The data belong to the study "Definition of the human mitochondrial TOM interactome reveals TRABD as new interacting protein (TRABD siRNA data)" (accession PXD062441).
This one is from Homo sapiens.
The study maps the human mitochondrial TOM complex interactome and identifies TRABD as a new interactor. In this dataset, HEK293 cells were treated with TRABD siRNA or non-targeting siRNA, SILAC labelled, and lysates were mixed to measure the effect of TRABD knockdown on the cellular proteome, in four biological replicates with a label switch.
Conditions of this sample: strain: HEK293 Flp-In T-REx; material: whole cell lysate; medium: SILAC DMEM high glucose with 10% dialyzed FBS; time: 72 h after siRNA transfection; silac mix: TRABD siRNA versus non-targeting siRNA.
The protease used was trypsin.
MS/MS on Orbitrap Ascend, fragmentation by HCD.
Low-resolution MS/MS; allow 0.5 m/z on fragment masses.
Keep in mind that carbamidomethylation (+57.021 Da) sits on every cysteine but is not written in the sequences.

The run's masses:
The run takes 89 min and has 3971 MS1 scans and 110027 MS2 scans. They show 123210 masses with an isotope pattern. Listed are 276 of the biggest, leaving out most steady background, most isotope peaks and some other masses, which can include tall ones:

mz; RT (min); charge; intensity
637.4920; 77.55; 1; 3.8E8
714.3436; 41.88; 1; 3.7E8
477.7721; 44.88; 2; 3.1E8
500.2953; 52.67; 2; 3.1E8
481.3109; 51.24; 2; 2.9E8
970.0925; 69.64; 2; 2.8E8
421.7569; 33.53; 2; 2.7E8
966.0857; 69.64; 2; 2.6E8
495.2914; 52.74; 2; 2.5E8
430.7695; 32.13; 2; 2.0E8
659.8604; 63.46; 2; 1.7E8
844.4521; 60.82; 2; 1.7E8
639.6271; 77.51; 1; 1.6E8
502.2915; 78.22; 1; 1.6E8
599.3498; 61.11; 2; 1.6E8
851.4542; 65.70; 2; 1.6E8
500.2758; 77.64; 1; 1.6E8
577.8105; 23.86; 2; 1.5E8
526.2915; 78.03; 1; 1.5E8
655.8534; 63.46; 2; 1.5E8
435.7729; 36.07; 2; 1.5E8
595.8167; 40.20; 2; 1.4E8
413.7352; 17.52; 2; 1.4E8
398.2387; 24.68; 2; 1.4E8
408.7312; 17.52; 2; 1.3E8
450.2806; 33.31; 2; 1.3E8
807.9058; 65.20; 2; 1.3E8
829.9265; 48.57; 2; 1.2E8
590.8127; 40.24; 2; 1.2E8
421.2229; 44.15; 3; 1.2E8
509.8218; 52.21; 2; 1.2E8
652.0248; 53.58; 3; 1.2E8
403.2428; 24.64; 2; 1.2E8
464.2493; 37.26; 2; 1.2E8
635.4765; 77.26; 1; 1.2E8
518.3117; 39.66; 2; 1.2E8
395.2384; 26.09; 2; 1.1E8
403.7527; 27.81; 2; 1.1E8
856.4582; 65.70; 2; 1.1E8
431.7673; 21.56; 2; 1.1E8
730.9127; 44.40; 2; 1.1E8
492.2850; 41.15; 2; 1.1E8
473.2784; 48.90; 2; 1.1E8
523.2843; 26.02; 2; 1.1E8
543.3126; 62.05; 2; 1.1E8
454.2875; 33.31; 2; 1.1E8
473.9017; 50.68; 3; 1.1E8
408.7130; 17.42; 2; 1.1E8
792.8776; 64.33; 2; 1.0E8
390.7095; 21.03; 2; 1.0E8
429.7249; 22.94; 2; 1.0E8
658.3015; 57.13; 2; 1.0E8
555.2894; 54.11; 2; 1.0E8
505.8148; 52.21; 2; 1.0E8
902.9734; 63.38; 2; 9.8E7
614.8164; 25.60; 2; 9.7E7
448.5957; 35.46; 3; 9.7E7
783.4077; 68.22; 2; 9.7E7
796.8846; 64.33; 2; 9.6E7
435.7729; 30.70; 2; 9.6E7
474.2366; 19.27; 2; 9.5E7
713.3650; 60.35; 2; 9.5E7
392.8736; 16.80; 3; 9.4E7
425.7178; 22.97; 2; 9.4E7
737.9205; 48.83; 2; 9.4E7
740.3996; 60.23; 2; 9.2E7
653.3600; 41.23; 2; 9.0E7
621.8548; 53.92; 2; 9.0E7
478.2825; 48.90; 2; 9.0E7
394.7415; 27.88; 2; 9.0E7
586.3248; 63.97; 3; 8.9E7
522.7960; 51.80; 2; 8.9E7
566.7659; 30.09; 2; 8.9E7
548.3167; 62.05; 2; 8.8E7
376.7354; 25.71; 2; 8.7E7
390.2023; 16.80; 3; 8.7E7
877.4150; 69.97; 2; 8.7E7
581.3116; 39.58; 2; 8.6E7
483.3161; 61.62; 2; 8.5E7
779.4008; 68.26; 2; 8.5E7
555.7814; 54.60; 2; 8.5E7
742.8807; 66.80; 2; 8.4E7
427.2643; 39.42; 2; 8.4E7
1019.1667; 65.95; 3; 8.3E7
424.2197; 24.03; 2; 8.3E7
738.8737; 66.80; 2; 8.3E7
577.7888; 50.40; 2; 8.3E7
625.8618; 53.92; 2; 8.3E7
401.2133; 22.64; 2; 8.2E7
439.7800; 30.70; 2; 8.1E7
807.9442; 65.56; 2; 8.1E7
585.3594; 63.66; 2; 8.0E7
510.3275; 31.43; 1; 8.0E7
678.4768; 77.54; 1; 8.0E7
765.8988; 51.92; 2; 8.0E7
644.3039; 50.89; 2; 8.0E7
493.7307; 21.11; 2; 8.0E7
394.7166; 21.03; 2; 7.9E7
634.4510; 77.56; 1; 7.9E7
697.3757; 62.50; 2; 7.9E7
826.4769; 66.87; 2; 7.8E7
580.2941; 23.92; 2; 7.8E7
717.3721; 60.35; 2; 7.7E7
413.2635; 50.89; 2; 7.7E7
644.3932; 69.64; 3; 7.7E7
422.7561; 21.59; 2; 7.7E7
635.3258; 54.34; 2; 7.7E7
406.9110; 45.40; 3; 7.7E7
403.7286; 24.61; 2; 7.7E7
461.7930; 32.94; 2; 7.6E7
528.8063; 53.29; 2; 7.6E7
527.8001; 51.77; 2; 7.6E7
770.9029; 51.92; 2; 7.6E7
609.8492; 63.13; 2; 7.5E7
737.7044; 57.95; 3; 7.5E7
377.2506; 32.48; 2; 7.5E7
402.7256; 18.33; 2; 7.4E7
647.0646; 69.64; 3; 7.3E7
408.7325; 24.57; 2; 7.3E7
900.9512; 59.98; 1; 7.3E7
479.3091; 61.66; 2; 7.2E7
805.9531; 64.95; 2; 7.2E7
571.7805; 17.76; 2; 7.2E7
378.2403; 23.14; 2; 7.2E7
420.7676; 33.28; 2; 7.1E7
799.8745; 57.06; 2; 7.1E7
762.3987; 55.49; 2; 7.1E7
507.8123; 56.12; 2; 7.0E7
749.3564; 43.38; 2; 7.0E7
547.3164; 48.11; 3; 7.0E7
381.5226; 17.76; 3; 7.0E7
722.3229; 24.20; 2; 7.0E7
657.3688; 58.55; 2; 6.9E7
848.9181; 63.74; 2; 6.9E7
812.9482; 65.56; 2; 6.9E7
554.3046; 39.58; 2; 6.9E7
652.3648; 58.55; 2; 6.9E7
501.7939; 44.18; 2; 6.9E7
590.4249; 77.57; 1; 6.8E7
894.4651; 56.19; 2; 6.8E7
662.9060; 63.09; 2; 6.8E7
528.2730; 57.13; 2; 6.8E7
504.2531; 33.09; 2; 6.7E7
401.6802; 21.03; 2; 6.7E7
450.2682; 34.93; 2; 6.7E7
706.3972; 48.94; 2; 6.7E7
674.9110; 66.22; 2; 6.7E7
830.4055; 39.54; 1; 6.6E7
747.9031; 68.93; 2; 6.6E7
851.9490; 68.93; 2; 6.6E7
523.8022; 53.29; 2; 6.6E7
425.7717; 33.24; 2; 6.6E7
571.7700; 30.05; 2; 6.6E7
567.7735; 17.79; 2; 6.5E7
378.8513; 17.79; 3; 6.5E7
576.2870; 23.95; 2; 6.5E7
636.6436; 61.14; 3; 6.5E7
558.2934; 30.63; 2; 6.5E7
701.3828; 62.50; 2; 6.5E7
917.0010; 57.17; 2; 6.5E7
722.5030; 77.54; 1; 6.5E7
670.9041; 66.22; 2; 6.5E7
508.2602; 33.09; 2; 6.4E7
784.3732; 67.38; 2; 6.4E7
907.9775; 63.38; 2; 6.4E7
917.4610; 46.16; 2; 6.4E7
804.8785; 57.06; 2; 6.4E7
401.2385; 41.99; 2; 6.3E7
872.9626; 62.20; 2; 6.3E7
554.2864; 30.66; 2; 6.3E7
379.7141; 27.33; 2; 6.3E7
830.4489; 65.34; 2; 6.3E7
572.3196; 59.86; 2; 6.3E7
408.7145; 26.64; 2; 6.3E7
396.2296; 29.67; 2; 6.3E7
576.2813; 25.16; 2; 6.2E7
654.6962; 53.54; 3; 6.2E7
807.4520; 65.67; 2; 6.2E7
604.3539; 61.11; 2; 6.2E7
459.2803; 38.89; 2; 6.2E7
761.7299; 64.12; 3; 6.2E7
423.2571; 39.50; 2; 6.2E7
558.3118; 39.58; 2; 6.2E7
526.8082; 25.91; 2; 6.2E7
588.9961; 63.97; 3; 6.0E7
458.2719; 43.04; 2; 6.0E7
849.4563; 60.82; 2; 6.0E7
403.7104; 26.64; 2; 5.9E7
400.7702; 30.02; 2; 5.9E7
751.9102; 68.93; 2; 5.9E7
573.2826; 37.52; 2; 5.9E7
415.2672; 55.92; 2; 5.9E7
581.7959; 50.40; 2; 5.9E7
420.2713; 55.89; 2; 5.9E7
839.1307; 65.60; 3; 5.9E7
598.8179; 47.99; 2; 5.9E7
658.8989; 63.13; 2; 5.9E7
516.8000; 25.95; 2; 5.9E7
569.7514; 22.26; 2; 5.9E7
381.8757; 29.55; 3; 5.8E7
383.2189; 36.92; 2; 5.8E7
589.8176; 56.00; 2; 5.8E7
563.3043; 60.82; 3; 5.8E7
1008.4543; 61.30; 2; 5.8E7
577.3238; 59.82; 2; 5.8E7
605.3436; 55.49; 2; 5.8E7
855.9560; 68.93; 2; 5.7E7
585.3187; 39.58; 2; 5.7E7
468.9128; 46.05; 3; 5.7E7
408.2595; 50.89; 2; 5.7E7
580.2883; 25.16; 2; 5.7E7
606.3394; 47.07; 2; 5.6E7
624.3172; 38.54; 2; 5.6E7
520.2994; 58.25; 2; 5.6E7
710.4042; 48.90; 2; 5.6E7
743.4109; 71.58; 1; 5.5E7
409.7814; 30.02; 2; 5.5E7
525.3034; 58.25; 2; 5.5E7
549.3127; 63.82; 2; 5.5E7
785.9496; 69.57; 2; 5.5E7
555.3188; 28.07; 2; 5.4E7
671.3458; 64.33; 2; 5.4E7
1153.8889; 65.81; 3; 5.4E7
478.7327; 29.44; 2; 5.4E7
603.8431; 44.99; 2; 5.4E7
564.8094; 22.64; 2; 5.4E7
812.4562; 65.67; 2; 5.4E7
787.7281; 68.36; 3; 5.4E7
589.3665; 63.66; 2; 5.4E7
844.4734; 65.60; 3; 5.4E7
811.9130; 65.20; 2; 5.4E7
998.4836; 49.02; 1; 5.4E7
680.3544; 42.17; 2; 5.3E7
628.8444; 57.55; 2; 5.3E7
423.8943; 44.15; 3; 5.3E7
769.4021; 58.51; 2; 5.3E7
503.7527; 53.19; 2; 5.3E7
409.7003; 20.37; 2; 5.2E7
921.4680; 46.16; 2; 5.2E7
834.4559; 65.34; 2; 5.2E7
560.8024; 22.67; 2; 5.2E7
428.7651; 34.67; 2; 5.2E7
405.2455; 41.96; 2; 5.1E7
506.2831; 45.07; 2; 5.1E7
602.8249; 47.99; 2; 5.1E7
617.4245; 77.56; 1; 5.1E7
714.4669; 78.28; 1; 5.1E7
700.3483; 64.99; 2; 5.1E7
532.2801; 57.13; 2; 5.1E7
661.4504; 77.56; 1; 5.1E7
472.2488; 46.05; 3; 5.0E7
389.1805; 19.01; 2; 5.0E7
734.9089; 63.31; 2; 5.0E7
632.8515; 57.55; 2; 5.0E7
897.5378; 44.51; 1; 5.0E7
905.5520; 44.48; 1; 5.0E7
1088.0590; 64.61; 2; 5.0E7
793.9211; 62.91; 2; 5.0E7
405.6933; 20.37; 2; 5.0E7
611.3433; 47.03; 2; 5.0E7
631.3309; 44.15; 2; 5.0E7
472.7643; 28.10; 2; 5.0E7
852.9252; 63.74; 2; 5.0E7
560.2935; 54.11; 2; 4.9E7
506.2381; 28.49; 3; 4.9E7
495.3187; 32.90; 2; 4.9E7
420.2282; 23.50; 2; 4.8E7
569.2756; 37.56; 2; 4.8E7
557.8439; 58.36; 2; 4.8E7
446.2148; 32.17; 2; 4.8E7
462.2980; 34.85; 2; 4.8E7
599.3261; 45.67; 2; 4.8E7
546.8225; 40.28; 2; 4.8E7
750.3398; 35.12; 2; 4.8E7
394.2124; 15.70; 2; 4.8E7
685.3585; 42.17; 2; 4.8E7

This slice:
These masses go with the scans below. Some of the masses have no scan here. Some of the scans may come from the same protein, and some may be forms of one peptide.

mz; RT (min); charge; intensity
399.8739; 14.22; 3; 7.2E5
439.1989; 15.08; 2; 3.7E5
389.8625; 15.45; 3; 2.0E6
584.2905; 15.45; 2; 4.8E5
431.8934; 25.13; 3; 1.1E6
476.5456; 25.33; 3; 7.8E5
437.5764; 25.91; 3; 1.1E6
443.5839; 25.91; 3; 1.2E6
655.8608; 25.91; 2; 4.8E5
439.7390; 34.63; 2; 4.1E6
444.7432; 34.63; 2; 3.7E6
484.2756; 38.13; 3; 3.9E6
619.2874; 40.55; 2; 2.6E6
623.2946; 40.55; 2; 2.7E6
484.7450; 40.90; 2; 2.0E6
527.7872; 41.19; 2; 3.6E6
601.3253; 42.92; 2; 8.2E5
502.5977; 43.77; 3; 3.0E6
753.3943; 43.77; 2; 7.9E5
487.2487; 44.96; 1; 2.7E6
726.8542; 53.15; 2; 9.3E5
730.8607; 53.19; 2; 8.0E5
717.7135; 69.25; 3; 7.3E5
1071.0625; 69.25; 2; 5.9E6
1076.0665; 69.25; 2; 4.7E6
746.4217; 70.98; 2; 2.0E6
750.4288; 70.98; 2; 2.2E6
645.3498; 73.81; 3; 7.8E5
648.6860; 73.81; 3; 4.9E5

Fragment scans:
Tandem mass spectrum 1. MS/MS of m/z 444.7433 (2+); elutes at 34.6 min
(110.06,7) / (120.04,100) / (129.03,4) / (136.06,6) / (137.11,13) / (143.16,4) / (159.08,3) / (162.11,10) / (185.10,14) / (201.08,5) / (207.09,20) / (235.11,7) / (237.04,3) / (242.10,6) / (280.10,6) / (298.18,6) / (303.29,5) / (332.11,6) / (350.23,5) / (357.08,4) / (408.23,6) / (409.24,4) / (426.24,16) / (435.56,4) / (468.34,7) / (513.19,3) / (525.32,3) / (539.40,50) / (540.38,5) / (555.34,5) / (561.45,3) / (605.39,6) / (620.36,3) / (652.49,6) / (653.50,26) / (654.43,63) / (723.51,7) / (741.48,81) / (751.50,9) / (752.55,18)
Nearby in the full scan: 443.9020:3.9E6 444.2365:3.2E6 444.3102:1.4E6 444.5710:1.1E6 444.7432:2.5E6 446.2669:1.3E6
Fragment matches: y1 = 185.10, y2 = 298.18, y3 = 426.24, y4 = 539.40, y5 = 654.43, y6 = 741.48, b2 = 235.11, b3 = 350.23, y3-H2O = 408.23, b3-H2O = 332.11, a2 = 207.09, y4 M+1 = 540.38
Proposed peptides:
* FSDIQIR[Label:13C(6)15N(4)] (prob. 99%)
Source protein: C-1-tetrahydrofolate synthase, cytoplasmic (MTHFD1, P11586)

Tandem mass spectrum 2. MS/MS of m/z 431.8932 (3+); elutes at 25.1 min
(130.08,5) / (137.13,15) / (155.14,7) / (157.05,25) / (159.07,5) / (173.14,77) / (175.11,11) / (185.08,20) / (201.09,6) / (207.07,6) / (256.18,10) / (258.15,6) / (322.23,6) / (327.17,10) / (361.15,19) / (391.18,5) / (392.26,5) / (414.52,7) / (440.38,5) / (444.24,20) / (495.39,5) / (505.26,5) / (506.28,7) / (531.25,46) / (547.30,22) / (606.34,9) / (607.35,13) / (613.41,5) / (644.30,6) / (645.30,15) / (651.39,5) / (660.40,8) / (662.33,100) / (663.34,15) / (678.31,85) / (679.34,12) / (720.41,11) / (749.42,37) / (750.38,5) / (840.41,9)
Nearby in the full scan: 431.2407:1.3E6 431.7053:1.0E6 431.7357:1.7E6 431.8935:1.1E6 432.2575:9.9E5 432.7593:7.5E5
Fragment matches: y1 = 155.14, y2 = 256.18, y3 = 327.17, y4 = 440.38, y8 = 840.41, y1-H2O = 137.13, y6-NH3 = 651.39, b2-H2O = 185.08, a2 = 175.11
Proposed peptides:
* MADK[Label:13C(6)15N(2)]DGDLIATK[Label:13C(6)15N(2)] (prob. 55%)
Source protein: Calumenin (CALU, O43852), if the peptide is right

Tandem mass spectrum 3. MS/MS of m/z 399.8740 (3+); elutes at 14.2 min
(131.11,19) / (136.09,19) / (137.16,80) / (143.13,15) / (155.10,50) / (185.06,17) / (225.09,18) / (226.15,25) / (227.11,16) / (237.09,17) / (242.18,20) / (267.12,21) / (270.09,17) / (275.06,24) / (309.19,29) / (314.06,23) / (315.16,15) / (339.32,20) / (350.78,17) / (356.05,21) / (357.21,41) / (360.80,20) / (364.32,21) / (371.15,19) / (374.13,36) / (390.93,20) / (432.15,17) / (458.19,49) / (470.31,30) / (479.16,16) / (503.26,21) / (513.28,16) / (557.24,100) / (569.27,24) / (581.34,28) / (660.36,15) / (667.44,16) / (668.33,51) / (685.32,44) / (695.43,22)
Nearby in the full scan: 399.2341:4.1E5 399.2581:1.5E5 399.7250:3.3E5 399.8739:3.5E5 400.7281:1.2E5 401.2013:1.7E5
Fragment matches: y1 = 155.10, y2 = 270.09, y3 = 357.21, y4 = 470.31, y6 = 695.43, b2 = 237.09, b3 = 374.13, b4 = 503.26, y1-H2O = 137.16, y5-NH3 = 581.34, b9-H2O++ = 513.28
Proposed peptides:
* VHHEPQLSDK[Label:13C(6)15N(2)] (prob. 99%)
Source protein: Calumenin (CALU, O43852)

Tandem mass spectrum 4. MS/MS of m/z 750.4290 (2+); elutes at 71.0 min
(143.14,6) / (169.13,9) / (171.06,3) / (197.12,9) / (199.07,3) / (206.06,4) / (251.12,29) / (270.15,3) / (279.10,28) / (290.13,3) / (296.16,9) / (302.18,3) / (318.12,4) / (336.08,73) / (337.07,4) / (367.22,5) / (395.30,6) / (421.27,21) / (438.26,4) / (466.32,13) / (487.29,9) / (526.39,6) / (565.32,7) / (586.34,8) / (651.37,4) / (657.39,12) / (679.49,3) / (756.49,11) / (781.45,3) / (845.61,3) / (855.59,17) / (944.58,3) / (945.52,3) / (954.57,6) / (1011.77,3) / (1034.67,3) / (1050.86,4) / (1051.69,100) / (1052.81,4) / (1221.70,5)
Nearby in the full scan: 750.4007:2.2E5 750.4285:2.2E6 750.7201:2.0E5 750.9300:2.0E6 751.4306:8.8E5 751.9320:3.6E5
Fragment matches: y2 = 302.18, y4 = 487.29, y5 = 586.34, y6 = 657.39, y7 = 756.49, y8 = 855.59, y9 = 954.57, y10 = 1051.69, y10++ = 526.39, y12 = 1221.70, b2 = 279.10, b3 = 336.08, y10-NH3 = 1034.67, b3-H2O = 318.12, a2 = 251.12, a4 = 421.27, y10 M+1 = 1052.81
Proposed peptides:
* MFGIPVVVAVNAFK[Label:13C(6)15N(2)] (prob. 99%)
Source protein: C-1-tetrahydrofolate synthase, cytoplasmic (MTHFD1, P11586)

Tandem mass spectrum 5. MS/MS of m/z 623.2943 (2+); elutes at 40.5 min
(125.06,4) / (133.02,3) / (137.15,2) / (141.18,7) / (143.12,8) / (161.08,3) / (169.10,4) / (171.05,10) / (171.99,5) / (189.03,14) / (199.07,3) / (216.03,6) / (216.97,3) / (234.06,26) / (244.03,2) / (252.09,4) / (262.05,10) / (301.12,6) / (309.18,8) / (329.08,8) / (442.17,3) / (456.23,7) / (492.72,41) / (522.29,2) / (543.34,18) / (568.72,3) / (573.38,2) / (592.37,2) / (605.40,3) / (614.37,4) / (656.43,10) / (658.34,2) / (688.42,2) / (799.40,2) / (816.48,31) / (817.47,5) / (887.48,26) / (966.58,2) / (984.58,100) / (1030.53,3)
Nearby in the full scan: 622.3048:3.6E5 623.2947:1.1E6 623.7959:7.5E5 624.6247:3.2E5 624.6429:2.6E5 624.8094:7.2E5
Fragment matches: y2 = 252.09, y3 = 309.18, y4 = 456.23, y5 = 543.34, y6 = 656.43, y6++ = 329.08, y7 = 816.48, y8 = 887.48, y9 = 984.58, y9++ = 492.72, b2 = 262.05, y1-H2O = 137.15, y7-NH3 = 799.40, b2-H2O = 244.03, a1 = 133.02, a2 = 234.06, p-H2O++ = 614.37, y7 M+1 = 817.47
Proposed peptides:
* CTPACISFGPK[Label:13C(6)15N(2)] (prob. 99%)
Source protein: Heat shock 70 kDa protein 4 (HSPA4, P34932)

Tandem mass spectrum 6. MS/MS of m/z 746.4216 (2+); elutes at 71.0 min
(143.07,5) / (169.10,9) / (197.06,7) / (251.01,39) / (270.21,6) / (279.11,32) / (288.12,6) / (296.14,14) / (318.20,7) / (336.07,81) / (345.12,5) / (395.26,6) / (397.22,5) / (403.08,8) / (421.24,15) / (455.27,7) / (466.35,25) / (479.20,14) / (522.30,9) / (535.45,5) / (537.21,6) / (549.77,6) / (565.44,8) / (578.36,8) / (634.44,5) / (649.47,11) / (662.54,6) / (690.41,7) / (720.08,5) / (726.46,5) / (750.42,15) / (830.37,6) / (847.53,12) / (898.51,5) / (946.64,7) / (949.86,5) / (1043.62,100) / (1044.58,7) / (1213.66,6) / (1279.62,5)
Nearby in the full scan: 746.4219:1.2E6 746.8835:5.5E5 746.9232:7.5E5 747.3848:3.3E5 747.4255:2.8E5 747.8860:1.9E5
Compared with scan 4, this peptide measures about 8.01 Da lighter. The peaks in common include that scan's b2 and b3. Moved by the same mass: that scan's y4 to 479.20, y5 to 578.36, y6 to 649.47, y8 to 847.53, y9 to 946.64.
Fragment matches: y4 = 479.20, y5 = 578.36, y6 = 649.47, y8 = 847.53, y9 = 946.64, y10 = 1043.62, y10++ = 522.30, y12 = 1213.66, b2 = 279.11, b3 = 336.07, b3-H2O = 318.20, b7-H2O = 726.46, a2 = 251.01, a4 = 421.24, y10 M+1 = 1044.58
Proposed peptides:
* MFGIPVVVAVNAFK (prob. 99%)
Source protein: C-1-tetrahydrofolate synthase, cytoplasmic (MTHFD1, P11586)

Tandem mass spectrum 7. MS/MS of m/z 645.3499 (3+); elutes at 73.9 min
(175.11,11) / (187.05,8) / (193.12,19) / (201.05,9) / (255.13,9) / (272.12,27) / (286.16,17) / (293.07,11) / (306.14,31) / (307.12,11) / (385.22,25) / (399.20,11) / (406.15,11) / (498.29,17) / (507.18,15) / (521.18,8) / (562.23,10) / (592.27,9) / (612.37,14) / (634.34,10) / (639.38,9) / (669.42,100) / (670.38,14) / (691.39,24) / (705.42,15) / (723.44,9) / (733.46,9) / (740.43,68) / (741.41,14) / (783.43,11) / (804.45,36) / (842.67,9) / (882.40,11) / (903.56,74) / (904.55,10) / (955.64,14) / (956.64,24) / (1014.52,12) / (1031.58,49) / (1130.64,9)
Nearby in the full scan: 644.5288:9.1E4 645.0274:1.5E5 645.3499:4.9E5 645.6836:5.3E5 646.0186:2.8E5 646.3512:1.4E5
Fragment matches: y1 = 175.11, y2 = 272.12, y3 = 385.22, y3++ = 193.12, y4 = 498.29, y5 = 612.37, y6 = 669.42, y7 = 740.43, y8 = 903.56, y10 = 1130.64, y15++ = 882.40, b3 = 286.16, b4 = 399.20, b5 = 562.23, b6 = 691.39, b7 = 804.45, y2-NH3 = 255.13, y7-NH3 = 723.44, y9-NH3 or b9-NH3 = 1014.52, y9 or b9 = 1031.58, p-H2O+++ = 639.38, y6 M+1 = 670.38, y7 M+1 = 741.41, y8 M+1 = 904.55
Proposed peptides:
* VADLYELVQYAGNIIPR (prob. 99%)
Source protein: Vacuolar protein sorting-associated protein 35 (VPS35, Q96QK1)

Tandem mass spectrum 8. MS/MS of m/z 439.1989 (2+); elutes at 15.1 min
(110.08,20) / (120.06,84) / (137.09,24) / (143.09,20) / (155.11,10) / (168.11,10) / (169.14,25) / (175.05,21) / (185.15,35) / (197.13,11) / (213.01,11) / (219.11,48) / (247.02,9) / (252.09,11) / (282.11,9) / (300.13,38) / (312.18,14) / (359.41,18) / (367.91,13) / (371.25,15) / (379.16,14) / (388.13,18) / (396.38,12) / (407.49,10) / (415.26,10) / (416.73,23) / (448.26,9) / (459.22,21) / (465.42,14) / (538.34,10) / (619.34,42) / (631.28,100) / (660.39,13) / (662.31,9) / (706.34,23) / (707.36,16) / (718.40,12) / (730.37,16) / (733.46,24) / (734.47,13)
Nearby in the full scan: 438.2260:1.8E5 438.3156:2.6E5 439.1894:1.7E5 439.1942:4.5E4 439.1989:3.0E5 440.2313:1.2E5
Fragment matches: y1 = 185.15, y2 = 300.13, y3 = 415.26, y5 = 631.28, y6 = 730.37, b2 = 247.02, y1-NH3 = 168.11, y2-H2O = 282.11, a2 = 219.11
Proposed peptides:
* FVSEDDR[Label:13C(6)15N(4)] (prob. 99%)
Source protein: Heat shock 70 kDa protein 4 (HSPA4, P34932)

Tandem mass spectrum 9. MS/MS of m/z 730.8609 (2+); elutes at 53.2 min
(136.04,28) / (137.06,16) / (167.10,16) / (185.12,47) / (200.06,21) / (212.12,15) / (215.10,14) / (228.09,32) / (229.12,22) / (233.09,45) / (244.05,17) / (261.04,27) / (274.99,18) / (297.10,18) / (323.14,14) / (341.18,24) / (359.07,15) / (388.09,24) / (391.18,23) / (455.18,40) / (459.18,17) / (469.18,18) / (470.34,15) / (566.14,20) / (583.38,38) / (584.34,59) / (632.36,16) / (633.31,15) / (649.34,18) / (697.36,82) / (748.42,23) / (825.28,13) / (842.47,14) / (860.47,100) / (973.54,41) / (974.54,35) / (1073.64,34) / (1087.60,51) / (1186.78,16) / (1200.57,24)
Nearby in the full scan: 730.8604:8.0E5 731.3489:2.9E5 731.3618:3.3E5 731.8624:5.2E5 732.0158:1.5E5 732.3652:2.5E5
Fragment matches: y2 = 212.12, y3 = 341.18, y4 = 455.18, y5 = 584.34, y6 = 697.36, y7 = 860.47, y8 = 973.54, y9 = 1087.60, y10 = 1200.57, b2 = 261.04, y3-H2O = 323.14, y7-H2O = 842.47, b2-NH3 = 244.05, b5-H2O = 583.38, a2 = 233.09, imm(Y) = 136.04
Proposed peptides:
* EMLNLYIENEGK[Label:13C(6)15N(2)] (prob. 99%)
Source protein: Heat shock 70 kDa protein 4 (HSPA4, P34932)

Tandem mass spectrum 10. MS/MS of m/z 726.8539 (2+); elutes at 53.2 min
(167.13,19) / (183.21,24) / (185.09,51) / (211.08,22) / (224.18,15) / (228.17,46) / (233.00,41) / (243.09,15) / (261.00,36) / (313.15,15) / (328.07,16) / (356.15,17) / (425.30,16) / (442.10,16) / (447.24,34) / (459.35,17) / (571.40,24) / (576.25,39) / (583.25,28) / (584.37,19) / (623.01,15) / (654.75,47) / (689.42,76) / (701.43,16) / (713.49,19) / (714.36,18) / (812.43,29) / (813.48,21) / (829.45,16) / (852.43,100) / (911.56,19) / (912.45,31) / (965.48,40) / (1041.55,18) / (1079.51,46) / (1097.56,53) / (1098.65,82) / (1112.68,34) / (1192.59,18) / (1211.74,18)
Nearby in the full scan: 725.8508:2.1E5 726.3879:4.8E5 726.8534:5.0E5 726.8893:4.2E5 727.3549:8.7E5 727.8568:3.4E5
Compared with scan 9, the neutral mass is about 8.01 Da lighter. The peaks in common include that scan's b2. Shifted by that mass: that scan's y4 to 447.24, y5 to 576.25, y6 to 689.42, y7 to 852.43, y8 to 965.48.
Fragment matches: y4 = 447.24, y5 = 576.25, y6 = 689.42, y7 = 852.43, y8 = 965.48, y9 = 1079.51, y10 = 1192.59, b2 = 261.00, b2-H2O = 243.09, b3-H2O = 356.15, b5-H2O = 583.25, a2 = 233.00
Proposed peptides:
* EMLNLYIENEGK (prob. 99%)
Source protein: Heat shock 70 kDa protein 4 (HSPA4, P34932)

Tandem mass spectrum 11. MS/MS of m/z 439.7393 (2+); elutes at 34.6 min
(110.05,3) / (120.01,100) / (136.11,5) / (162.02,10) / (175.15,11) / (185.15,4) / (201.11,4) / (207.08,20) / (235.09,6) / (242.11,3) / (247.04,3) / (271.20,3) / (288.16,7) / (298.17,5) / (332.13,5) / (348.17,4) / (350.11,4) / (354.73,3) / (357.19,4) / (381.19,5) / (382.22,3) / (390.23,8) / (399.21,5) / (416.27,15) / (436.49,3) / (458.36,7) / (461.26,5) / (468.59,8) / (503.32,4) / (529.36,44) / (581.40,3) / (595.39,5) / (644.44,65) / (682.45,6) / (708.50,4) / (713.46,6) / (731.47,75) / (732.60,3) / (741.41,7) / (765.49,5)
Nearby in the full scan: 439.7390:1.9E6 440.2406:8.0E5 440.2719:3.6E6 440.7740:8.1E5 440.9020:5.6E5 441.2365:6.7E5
Against scan 1, this peptide measures about 10.01 Da lighter. Shared peaks include scan 1's b2 and b3. Shifted by that mass: scan 1's y1 to 175.15, y2 to 288.16, y3 to 416.27, y4 to 529.36, y5 to 644.44.
Fragment matches: y1 = 175.15, y2 = 288.16, y3 = 416.27, y4 = 529.36, y5 = 644.44, y6 = 731.47, b2 = 235.09, b3 = 350.11, y2-NH3 = 271.20, y3-NH3 = 399.21, y6-H2O = 713.46, b3-H2O = 332.13, a2 = 207.08, y6 M+1 = 732.60
Proposed peptides:
* FSDIQIR (prob. 99%)
Source protein: C-1-tetrahydrofolate synthase, cytoplasmic (MTHFD1, P11586)

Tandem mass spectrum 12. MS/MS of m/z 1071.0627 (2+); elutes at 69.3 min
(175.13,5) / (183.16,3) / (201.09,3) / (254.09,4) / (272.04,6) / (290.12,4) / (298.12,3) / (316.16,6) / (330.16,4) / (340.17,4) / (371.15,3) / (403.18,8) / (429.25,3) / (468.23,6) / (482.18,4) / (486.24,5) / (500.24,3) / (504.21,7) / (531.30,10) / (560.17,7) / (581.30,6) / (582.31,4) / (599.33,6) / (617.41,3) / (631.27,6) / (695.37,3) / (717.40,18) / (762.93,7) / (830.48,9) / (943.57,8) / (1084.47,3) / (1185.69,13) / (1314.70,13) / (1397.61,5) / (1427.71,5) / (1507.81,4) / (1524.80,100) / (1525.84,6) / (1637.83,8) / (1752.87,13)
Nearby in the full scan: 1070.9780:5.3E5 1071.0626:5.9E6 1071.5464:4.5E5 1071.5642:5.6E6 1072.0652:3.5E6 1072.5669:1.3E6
Fragment matches: y1 = 175.13, y3 = 403.18, y4 = 531.30, y5 = 717.40, y6 = 830.48, y7 = 943.57, y9 = 1185.69, y10 = 1314.70, y11 = 1427.71, y12 = 1524.80, y12++ = 762.93, y13 = 1637.83, y14 = 1752.87, b5 = 504.21, b6 = 617.41, y12-NH3 = 1507.81, b3-H2O = 272.04, b4-H2O = 371.15, b5-H2O = 486.24, b6-H2O = 599.33, y12 M+1 = 1525.84
Proposed peptides:
* TSTVDLPIENQLLWQIDR (prob. 99%)
Source protein: Heat shock 70 kDa protein 4 (HSPA4, P34932)

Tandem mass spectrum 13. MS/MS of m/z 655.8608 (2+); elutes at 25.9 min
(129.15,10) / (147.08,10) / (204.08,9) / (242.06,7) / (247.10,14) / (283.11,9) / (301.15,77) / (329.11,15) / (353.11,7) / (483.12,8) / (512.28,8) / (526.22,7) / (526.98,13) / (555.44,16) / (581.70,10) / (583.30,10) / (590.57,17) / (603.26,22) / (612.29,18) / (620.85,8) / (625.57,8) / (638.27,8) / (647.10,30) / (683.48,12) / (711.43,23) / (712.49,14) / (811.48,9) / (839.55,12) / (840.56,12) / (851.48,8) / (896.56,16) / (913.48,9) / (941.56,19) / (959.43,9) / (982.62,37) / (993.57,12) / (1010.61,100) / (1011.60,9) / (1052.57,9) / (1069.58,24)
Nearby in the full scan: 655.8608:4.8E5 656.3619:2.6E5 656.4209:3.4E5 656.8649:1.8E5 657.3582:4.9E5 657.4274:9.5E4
Fragment matches: y1 = 147.08, y2 = 204.08, y10 = 982.62, b3 = 329.11, b5 = 555.44, b6 = 612.29, b7 = 711.43, b8 = 839.55, b9 = 896.56, b10 = 1010.61, y3-H2O = 283.11, y9-H2O = 851.48, b10-NH3 = 993.57, a7 = 683.48, a8 = 811.48, a1 or y1-H2O = 129.15, y3 or a3 = 301.15, y6-NH3 or b12++ = 583.30, p-H2O++ = 647.10, b7 M+1 = 712.49, b10 M+1 = 1011.60
Proposed peptides:
* RGDIIGVQGNPGK (prob. 99%)
Source protein: Lysine--tRNA ligase (KARS1, Q15046)

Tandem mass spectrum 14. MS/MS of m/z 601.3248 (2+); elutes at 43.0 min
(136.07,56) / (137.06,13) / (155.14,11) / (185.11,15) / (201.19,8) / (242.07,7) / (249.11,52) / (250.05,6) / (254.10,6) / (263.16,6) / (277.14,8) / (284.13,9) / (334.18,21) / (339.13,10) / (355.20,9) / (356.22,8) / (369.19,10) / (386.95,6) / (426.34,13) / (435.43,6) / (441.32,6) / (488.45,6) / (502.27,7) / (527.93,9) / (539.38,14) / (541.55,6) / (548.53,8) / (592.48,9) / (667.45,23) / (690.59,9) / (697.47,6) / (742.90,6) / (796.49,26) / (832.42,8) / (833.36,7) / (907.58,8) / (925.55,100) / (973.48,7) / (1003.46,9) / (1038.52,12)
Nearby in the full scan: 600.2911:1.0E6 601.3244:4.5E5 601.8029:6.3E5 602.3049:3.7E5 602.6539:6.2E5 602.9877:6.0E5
Fragment matches: y1 = 185.11, y3 = 426.34, y4 = 539.38, y5 = 667.45, y5++ = 334.18, y6 = 796.49, y7 = 925.55, y8 = 1038.52, b2 = 277.14, y7-H2O = 907.58, a2 = 249.11, p-H2O++ = 592.48
Proposed peptides:
* YIEEQLLQR[Label:13C(6)15N(4)] (prob. 99%)
Source protein: ADP-ribosylation factor-like protein 2-binding protein (ARL2BP, Q9Y2Y0)

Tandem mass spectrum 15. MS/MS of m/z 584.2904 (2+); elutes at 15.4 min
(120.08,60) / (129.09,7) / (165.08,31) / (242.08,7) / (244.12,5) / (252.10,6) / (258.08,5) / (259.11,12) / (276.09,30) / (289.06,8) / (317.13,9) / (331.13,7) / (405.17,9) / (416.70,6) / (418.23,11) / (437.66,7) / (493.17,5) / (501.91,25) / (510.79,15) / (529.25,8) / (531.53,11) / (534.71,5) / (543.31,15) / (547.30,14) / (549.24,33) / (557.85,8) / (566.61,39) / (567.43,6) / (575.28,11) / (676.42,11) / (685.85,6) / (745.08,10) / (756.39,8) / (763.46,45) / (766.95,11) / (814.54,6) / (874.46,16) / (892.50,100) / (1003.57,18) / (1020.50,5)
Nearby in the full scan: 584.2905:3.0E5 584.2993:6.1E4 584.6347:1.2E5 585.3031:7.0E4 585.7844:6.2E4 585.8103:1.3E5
Fragment matches: y2 = 252.10, y3 = 418.23, y4 = 547.30, y5 = 676.42, y6 = 763.46, y7 = 892.50, y8 = 1020.50, y8++ = 510.79, b2 = 276.09, b3 = 405.17, y4-H2O = 529.25, y7-H2O = 874.46, y8-NH3 = 1003.57, y8-H2O++ = 501.91, b2-H2O = 258.08, b2-NH3 = 259.11, p-H2O++ = 575.28
Proposed peptides:
* FQESEER[Label:13C(6)15N(4)]PK[Label:13C(6)15N(2)] (prob. 99%)
Source protein: Heat shock 70 kDa protein 4 (HSPA4, P34932)

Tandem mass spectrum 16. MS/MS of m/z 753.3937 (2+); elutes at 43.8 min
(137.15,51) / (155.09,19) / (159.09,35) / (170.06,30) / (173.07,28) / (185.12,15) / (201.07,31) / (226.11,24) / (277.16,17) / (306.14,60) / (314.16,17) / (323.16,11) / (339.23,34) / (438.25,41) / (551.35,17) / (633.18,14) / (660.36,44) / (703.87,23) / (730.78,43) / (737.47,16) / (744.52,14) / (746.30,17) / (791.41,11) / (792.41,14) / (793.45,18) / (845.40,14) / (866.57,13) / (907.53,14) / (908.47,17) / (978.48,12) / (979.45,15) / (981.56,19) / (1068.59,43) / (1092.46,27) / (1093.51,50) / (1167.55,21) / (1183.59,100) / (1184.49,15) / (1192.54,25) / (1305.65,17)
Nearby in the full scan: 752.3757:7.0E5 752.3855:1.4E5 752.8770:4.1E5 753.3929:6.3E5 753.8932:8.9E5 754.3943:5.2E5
Fragment matches: y1 = 155.09, y2 = 226.11, y3 = 339.23, y5 = 551.35, y7 = 737.47, y8 = 866.57, y9 = 981.56, y10 = 1068.59, y11 = 1183.59, y12++ = 660.36, b2 = 323.16, b10 = 1167.55, y1-H2O = 137.15, b2-NH3 = 306.14, b3 or y4 = 438.25, p-H2O++ = 744.52, y11 M+1 = 1184.49
Proposed peptides:
* WK[Label:13C(6)15N(2)]DSDEADLVLAK[Label:13C(6)15N(2)] (prob. 99%)
Source protein: Chromobox protein homolog 3 (CBX3, Q13185)

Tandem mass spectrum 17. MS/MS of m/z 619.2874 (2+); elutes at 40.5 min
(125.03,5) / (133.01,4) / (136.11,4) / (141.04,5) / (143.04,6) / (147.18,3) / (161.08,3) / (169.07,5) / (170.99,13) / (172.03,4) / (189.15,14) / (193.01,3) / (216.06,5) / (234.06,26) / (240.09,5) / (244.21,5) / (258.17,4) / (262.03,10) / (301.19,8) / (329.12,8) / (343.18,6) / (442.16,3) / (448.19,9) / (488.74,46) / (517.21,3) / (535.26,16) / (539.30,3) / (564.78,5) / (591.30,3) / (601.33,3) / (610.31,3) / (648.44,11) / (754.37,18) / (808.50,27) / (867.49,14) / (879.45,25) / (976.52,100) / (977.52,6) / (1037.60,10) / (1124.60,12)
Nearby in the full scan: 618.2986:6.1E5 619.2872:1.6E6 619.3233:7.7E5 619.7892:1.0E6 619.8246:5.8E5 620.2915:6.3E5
Against scan 5, the neutral mass is about 8.01 Da lighter. Recurring here: scan 5's b2. Shifted by that mass: scan 5's y2 to 244.21, y3 to 301.19, y4 to 448.19, y5 to 535.26, y6 to 648.44.
Fragment matches: y1 = 147.18, y2 = 244.21, y3 = 301.19, y4 = 448.19, y5 = 535.26, y6 = 648.44, y7 = 808.50, y8 = 879.45, y9 = 976.52, y9++ = 488.74, y10++ = 539.30, b2 = 262.03, y5-H2O = 517.21, a1 = 133.01, a2 = 234.06, p-H2O++ = 610.31, y9 M+1 = 977.52
Proposed peptides:
* CTPACISFGPK (prob. 99%)
Source protein: Heat shock 70 kDa protein 4 (HSPA4, P34932)

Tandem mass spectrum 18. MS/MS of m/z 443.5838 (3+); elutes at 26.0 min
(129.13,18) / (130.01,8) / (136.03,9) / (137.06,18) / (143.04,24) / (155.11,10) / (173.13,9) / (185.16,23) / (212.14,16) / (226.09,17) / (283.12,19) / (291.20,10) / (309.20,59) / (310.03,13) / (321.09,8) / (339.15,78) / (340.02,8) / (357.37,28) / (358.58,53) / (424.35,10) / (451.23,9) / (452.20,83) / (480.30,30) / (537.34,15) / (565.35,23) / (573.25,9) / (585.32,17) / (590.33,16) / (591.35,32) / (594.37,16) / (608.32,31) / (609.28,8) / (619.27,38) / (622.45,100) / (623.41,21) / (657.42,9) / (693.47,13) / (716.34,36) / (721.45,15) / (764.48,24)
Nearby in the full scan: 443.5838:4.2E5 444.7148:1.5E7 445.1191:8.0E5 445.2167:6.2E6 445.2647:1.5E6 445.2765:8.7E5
Fragment matches: y1 = 155.11, y2 = 212.14, y3 = 309.20, y5 = 480.30, y6 = 608.32, y8 = 764.48, b3 = 339.15, b4 = 452.20, b5 = 565.35, b5++ = 283.12, b6 = 622.45, b7 = 721.45, y3-H2O = 291.20, b3-H2O = 321.09, a5 = 537.34, y6 M+1 = 609.28, b6 M+1 = 623.41
Proposed peptides:
* R[Label:13C(6)15N(4)]GDIIGVQGNPGK[Label:13C(6)15N(2)] (prob. 99%)
Source protein: Lysine--tRNA ligase (KARS1, Q15046)

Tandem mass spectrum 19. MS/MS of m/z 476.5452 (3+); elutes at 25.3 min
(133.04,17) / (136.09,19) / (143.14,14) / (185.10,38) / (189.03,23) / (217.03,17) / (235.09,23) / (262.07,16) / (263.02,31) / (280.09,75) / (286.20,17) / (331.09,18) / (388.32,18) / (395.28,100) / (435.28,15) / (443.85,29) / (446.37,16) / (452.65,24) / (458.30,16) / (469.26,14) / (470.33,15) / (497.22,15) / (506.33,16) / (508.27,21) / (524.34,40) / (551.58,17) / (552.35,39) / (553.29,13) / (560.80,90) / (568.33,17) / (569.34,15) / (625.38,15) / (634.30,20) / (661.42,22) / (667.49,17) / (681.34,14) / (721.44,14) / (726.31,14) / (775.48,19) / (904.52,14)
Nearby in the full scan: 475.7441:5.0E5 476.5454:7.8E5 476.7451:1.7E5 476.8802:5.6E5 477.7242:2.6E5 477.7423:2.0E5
Fragment matches: y1 = 185.10, y3 = 395.28, y4 = 524.34, y5 = 661.42, y5++ = 331.09, y6 = 775.48, y6++ = 388.32, y7 = 904.52, y9++ = 560.80, y10++ = 634.30, y4-H2O = 506.33, a1 = 133.04, a2 = 280.09, y4++ or b4++ = 263.02, b7-H2O++ or y7-H2O++ = 443.85, b7++ or y7++ = 452.65, b8-H2O++ or y8-H2O++ = 508.27
Proposed peptides:
* CFSEENHEPLR[Label:13C(6)15N(4)] (prob. 99%)
Source protein: Vacuolar protein sorting-associated protein 35 (VPS35, Q96QK1)

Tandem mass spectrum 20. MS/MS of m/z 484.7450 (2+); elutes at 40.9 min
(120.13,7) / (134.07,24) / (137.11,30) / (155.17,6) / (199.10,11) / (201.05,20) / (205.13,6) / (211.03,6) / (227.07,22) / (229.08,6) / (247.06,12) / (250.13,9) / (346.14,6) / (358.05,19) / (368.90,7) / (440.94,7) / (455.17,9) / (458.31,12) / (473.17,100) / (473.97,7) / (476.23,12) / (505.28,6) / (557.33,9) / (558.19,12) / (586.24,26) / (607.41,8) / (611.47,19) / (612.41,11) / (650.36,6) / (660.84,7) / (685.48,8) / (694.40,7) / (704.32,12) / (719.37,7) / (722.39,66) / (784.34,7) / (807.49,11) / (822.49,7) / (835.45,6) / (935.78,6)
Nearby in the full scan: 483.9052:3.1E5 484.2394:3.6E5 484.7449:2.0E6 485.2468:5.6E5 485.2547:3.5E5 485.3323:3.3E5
Fragment matches: y1 = 134.07, y2 = 247.06, y6 = 719.37, b2 = 250.13, b5 = 607.41, b6 = 722.39, b7 = 835.45, y2-H2O = 229.08, b4-H2O = 458.31, b6-H2O = 704.32, a6 = 694.40, a7 = 807.49
Proposed peptides:
* K[Label:13C(6)15N(2)]LPEMDID (prob. 99%)
Source protein: Heat shock 70 kDa protein 4 (HSPA4, P34932)

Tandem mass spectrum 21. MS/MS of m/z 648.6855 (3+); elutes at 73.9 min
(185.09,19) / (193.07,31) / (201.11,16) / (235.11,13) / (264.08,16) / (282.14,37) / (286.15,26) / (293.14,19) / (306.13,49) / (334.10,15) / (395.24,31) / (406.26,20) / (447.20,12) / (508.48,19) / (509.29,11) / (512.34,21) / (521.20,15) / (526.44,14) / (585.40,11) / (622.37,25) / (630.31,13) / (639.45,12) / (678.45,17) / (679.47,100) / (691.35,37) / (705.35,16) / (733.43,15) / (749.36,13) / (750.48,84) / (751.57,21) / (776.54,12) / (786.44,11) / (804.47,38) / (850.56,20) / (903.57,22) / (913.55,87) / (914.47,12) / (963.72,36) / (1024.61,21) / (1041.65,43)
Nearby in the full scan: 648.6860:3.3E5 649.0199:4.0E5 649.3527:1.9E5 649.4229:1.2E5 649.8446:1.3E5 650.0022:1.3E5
Relative to scan 7, the neutral mass is about 10.01 Da heavier. The peaks in common include scan 7's b3, b6 and b7. Shifted by that mass: that scan's y1 to 185.09, y2 to 282.14, y3 to 395.24, y4 to 508.48, y5 to 622.37.
Fragment matches: y1 = 185.09, y2 = 282.14, y3 = 395.24, y4 = 508.48, y5 = 622.37, y6 = 679.47, y7 = 750.48, y8 = 913.55, y9 = 1041.65, y9++ = 521.20, b3 = 286.15, b6 = 691.35, b7 = 804.47, b8 = 903.57, y7-NH3 = 733.43, y9-NH3 = 1024.61, b7-H2O = 786.44, y7 M+1 = 751.57, y8 M+1 = 914.47
Proposed peptides:
* VADLYELVQYAGNIIPR[Label:13C(6)15N(4)] (prob. 99%)
Source protein: Vacuolar protein sorting-associated protein 35 (VPS35, Q96QK1)

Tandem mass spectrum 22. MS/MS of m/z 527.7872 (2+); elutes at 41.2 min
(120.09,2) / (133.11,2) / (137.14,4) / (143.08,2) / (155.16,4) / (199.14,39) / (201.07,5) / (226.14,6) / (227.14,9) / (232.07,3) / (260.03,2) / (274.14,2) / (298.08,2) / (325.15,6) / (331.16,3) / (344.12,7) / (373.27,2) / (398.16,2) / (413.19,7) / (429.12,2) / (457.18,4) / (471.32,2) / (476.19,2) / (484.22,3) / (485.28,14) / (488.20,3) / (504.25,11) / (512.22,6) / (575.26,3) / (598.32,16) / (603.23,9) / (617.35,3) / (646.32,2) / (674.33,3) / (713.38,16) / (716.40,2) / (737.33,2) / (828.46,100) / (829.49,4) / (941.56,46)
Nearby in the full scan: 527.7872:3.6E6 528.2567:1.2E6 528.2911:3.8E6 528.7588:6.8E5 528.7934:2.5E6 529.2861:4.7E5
Fragment matches: y1 = 155.16, y2 = 226.14, y4 = 485.28, y5 = 598.32, y6 = 713.38, y7 = 828.46, y8 = 941.56, b2 = 227.14, b4 = 457.18, y1-H2O = 137.14, a2 = 199.14
Proposed peptides:
* ILDDICVAK[Label:13C(6)15N(2)] (prob. 99%)
Source protein: Lysine--tRNA ligase (KARS1, Q15046)

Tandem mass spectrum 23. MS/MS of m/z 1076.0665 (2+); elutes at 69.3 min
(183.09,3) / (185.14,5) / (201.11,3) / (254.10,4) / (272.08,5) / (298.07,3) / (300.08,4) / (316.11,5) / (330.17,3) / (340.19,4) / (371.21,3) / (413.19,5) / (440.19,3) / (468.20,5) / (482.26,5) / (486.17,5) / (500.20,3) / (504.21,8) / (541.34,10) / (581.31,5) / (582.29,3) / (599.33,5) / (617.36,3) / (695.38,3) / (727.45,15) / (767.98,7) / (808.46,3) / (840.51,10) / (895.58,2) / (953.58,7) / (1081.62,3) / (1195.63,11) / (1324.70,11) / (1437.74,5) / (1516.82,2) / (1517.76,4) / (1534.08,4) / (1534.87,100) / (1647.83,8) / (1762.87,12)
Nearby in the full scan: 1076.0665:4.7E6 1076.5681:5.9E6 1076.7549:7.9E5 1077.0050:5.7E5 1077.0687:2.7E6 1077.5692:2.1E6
Compared with scan 12, the neutral mass is about 10.01 Da heavier. Shared peaks include that scan's b5 and b6. Moved by the same mass: scan 12's y1 to 185.14, y3 to 413.19, y4 to 541.34, y5 to 727.45, y6 to 840.51.
Fragment matches: y1 = 185.14, y2 = 300.08, y3 = 413.19, y4 = 541.34, y5 = 727.45, y6 = 840.51, y7 = 953.58, y8 = 1081.62, y9 = 1195.63, y10 = 1324.70, y11 = 1437.74, y12 = 1534.87, y12++ = 767.98, y13 = 1647.83, y14 = 1762.87, b5 = 504.21, b6 = 617.36, y12-H2O = 1516.82, y12-NH3 = 1517.76, b3-H2O = 272.08, b4-H2O = 371.21, b5-H2O = 486.17, b6-H2O = 599.33
Proposed peptides:
* TSTVDLPIENQLLWQIDR[Label:13C(6)15N(4)] (prob. 99%)
Source protein: Heat shock 70 kDa protein 4 (HSPA4, P34932)

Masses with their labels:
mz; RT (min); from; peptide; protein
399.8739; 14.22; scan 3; VHHEPQLSDK[Label:13C(6)15N(2)]; CALU
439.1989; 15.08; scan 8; FVSEDDR[Label:13C(6)15N(4)]; HSPA4
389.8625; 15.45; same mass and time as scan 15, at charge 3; FQESEER[Label:13C(6)15N(4)]PK[Label:13C(6)15N(2)]; HSPA4
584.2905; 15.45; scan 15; FQESEER[Label:13C(6)15N(4)]PK[Label:13C(6)15N(2)]; HSPA4
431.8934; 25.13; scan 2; MADK[Label:13C(6)15N(2)]DGDLIATK[Label:13C(6)15N(2)] (uncertain); CALU, if the peptide is right
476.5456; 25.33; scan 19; CFSEENHEPLR[Label:13C(6)15N(4)]; VPS35
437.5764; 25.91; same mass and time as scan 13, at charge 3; RGDIIGVQGNPGK; KARS1
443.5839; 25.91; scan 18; R[Label:13C(6)15N(4)]GDIIGVQGNPGK[Label:13C(6)15N(2)]; KARS1
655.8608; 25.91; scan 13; RGDIIGVQGNPGK; KARS1
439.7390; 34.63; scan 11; FSDIQIR; MTHFD1
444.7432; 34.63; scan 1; FSDIQIR[Label:13C(6)15N(4)]; MTHFD1
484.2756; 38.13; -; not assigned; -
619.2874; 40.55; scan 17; CTPACISFGPK; HSPA4
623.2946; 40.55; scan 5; CTPACISFGPK[Label:13C(6)15N(2)]; HSPA4
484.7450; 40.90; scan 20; K[Label:13C(6)15N(2)]LPEMDID; HSPA4
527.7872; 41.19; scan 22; ILDDICVAK[Label:13C(6)15N(2)]; KARS1
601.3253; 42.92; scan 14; YIEEQLLQR[Label:13C(6)15N(4)]; ARL2BP
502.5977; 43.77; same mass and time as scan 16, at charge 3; WK[Label:13C(6)15N(2)]DSDEADLVLAK[Label:13C(6)15N(2)]; CBX3
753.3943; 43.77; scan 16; WK[Label:13C(6)15N(2)]DSDEADLVLAK[Label:13C(6)15N(2)]; CBX3
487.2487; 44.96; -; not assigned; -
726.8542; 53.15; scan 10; EMLNLYIENEGK; HSPA4
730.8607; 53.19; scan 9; EMLNLYIENEGK[Label:13C(6)15N(2)]; HSPA4
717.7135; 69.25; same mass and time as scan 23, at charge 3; TSTVDLPIENQLLWQIDR[Label:13C(6)15N(4)]; HSPA4
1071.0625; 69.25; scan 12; TSTVDLPIENQLLWQIDR; HSPA4
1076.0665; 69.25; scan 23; TSTVDLPIENQLLWQIDR[Label:13C(6)15N(4)]; HSPA4
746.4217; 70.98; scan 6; MFGIPVVVAVNAFK; MTHFD1
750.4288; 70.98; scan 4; MFGIPVVVAVNAFK[Label:13C(6)15N(2)]; MTHFD1
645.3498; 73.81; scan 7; VADLYELVQYAGNIIPR; VPS35
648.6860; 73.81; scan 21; VADLYELVQYAGNIIPR[Label:13C(6)15N(4)]; VPS35

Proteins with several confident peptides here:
- Scans 1, 4, 6 and 11: 2 peptides of C-1-tetrahydrofolate synthase, cytoplasmic (MTHFD1, P11586). These scans cover residues 489-495 and 747-760 of its 935 residues.
- Scans 5, 8, 9, 10, 12, 15, 17, 20 and 23: 6 peptides of Heat shock 70 kDa protein 4 (HSPA4, P34932). These scans cover residues 34-44, 574-603, 639-645, 689-697 and 833-840 of its 840 residues.
- Scans 7, 19 and 21: 2 peptides of Vacuolar protein sorting-associated protein 35 (VPS35, Q96QK1). These scans cover residues 91-107 and 640-650 of its 796 residues.
- Scans 13, 18 and 22: 2 peptides of Lysine--tRNA ligase (KARS1, Q15046). These scans cover residues 178-190 and 422-430 of its 597 residues.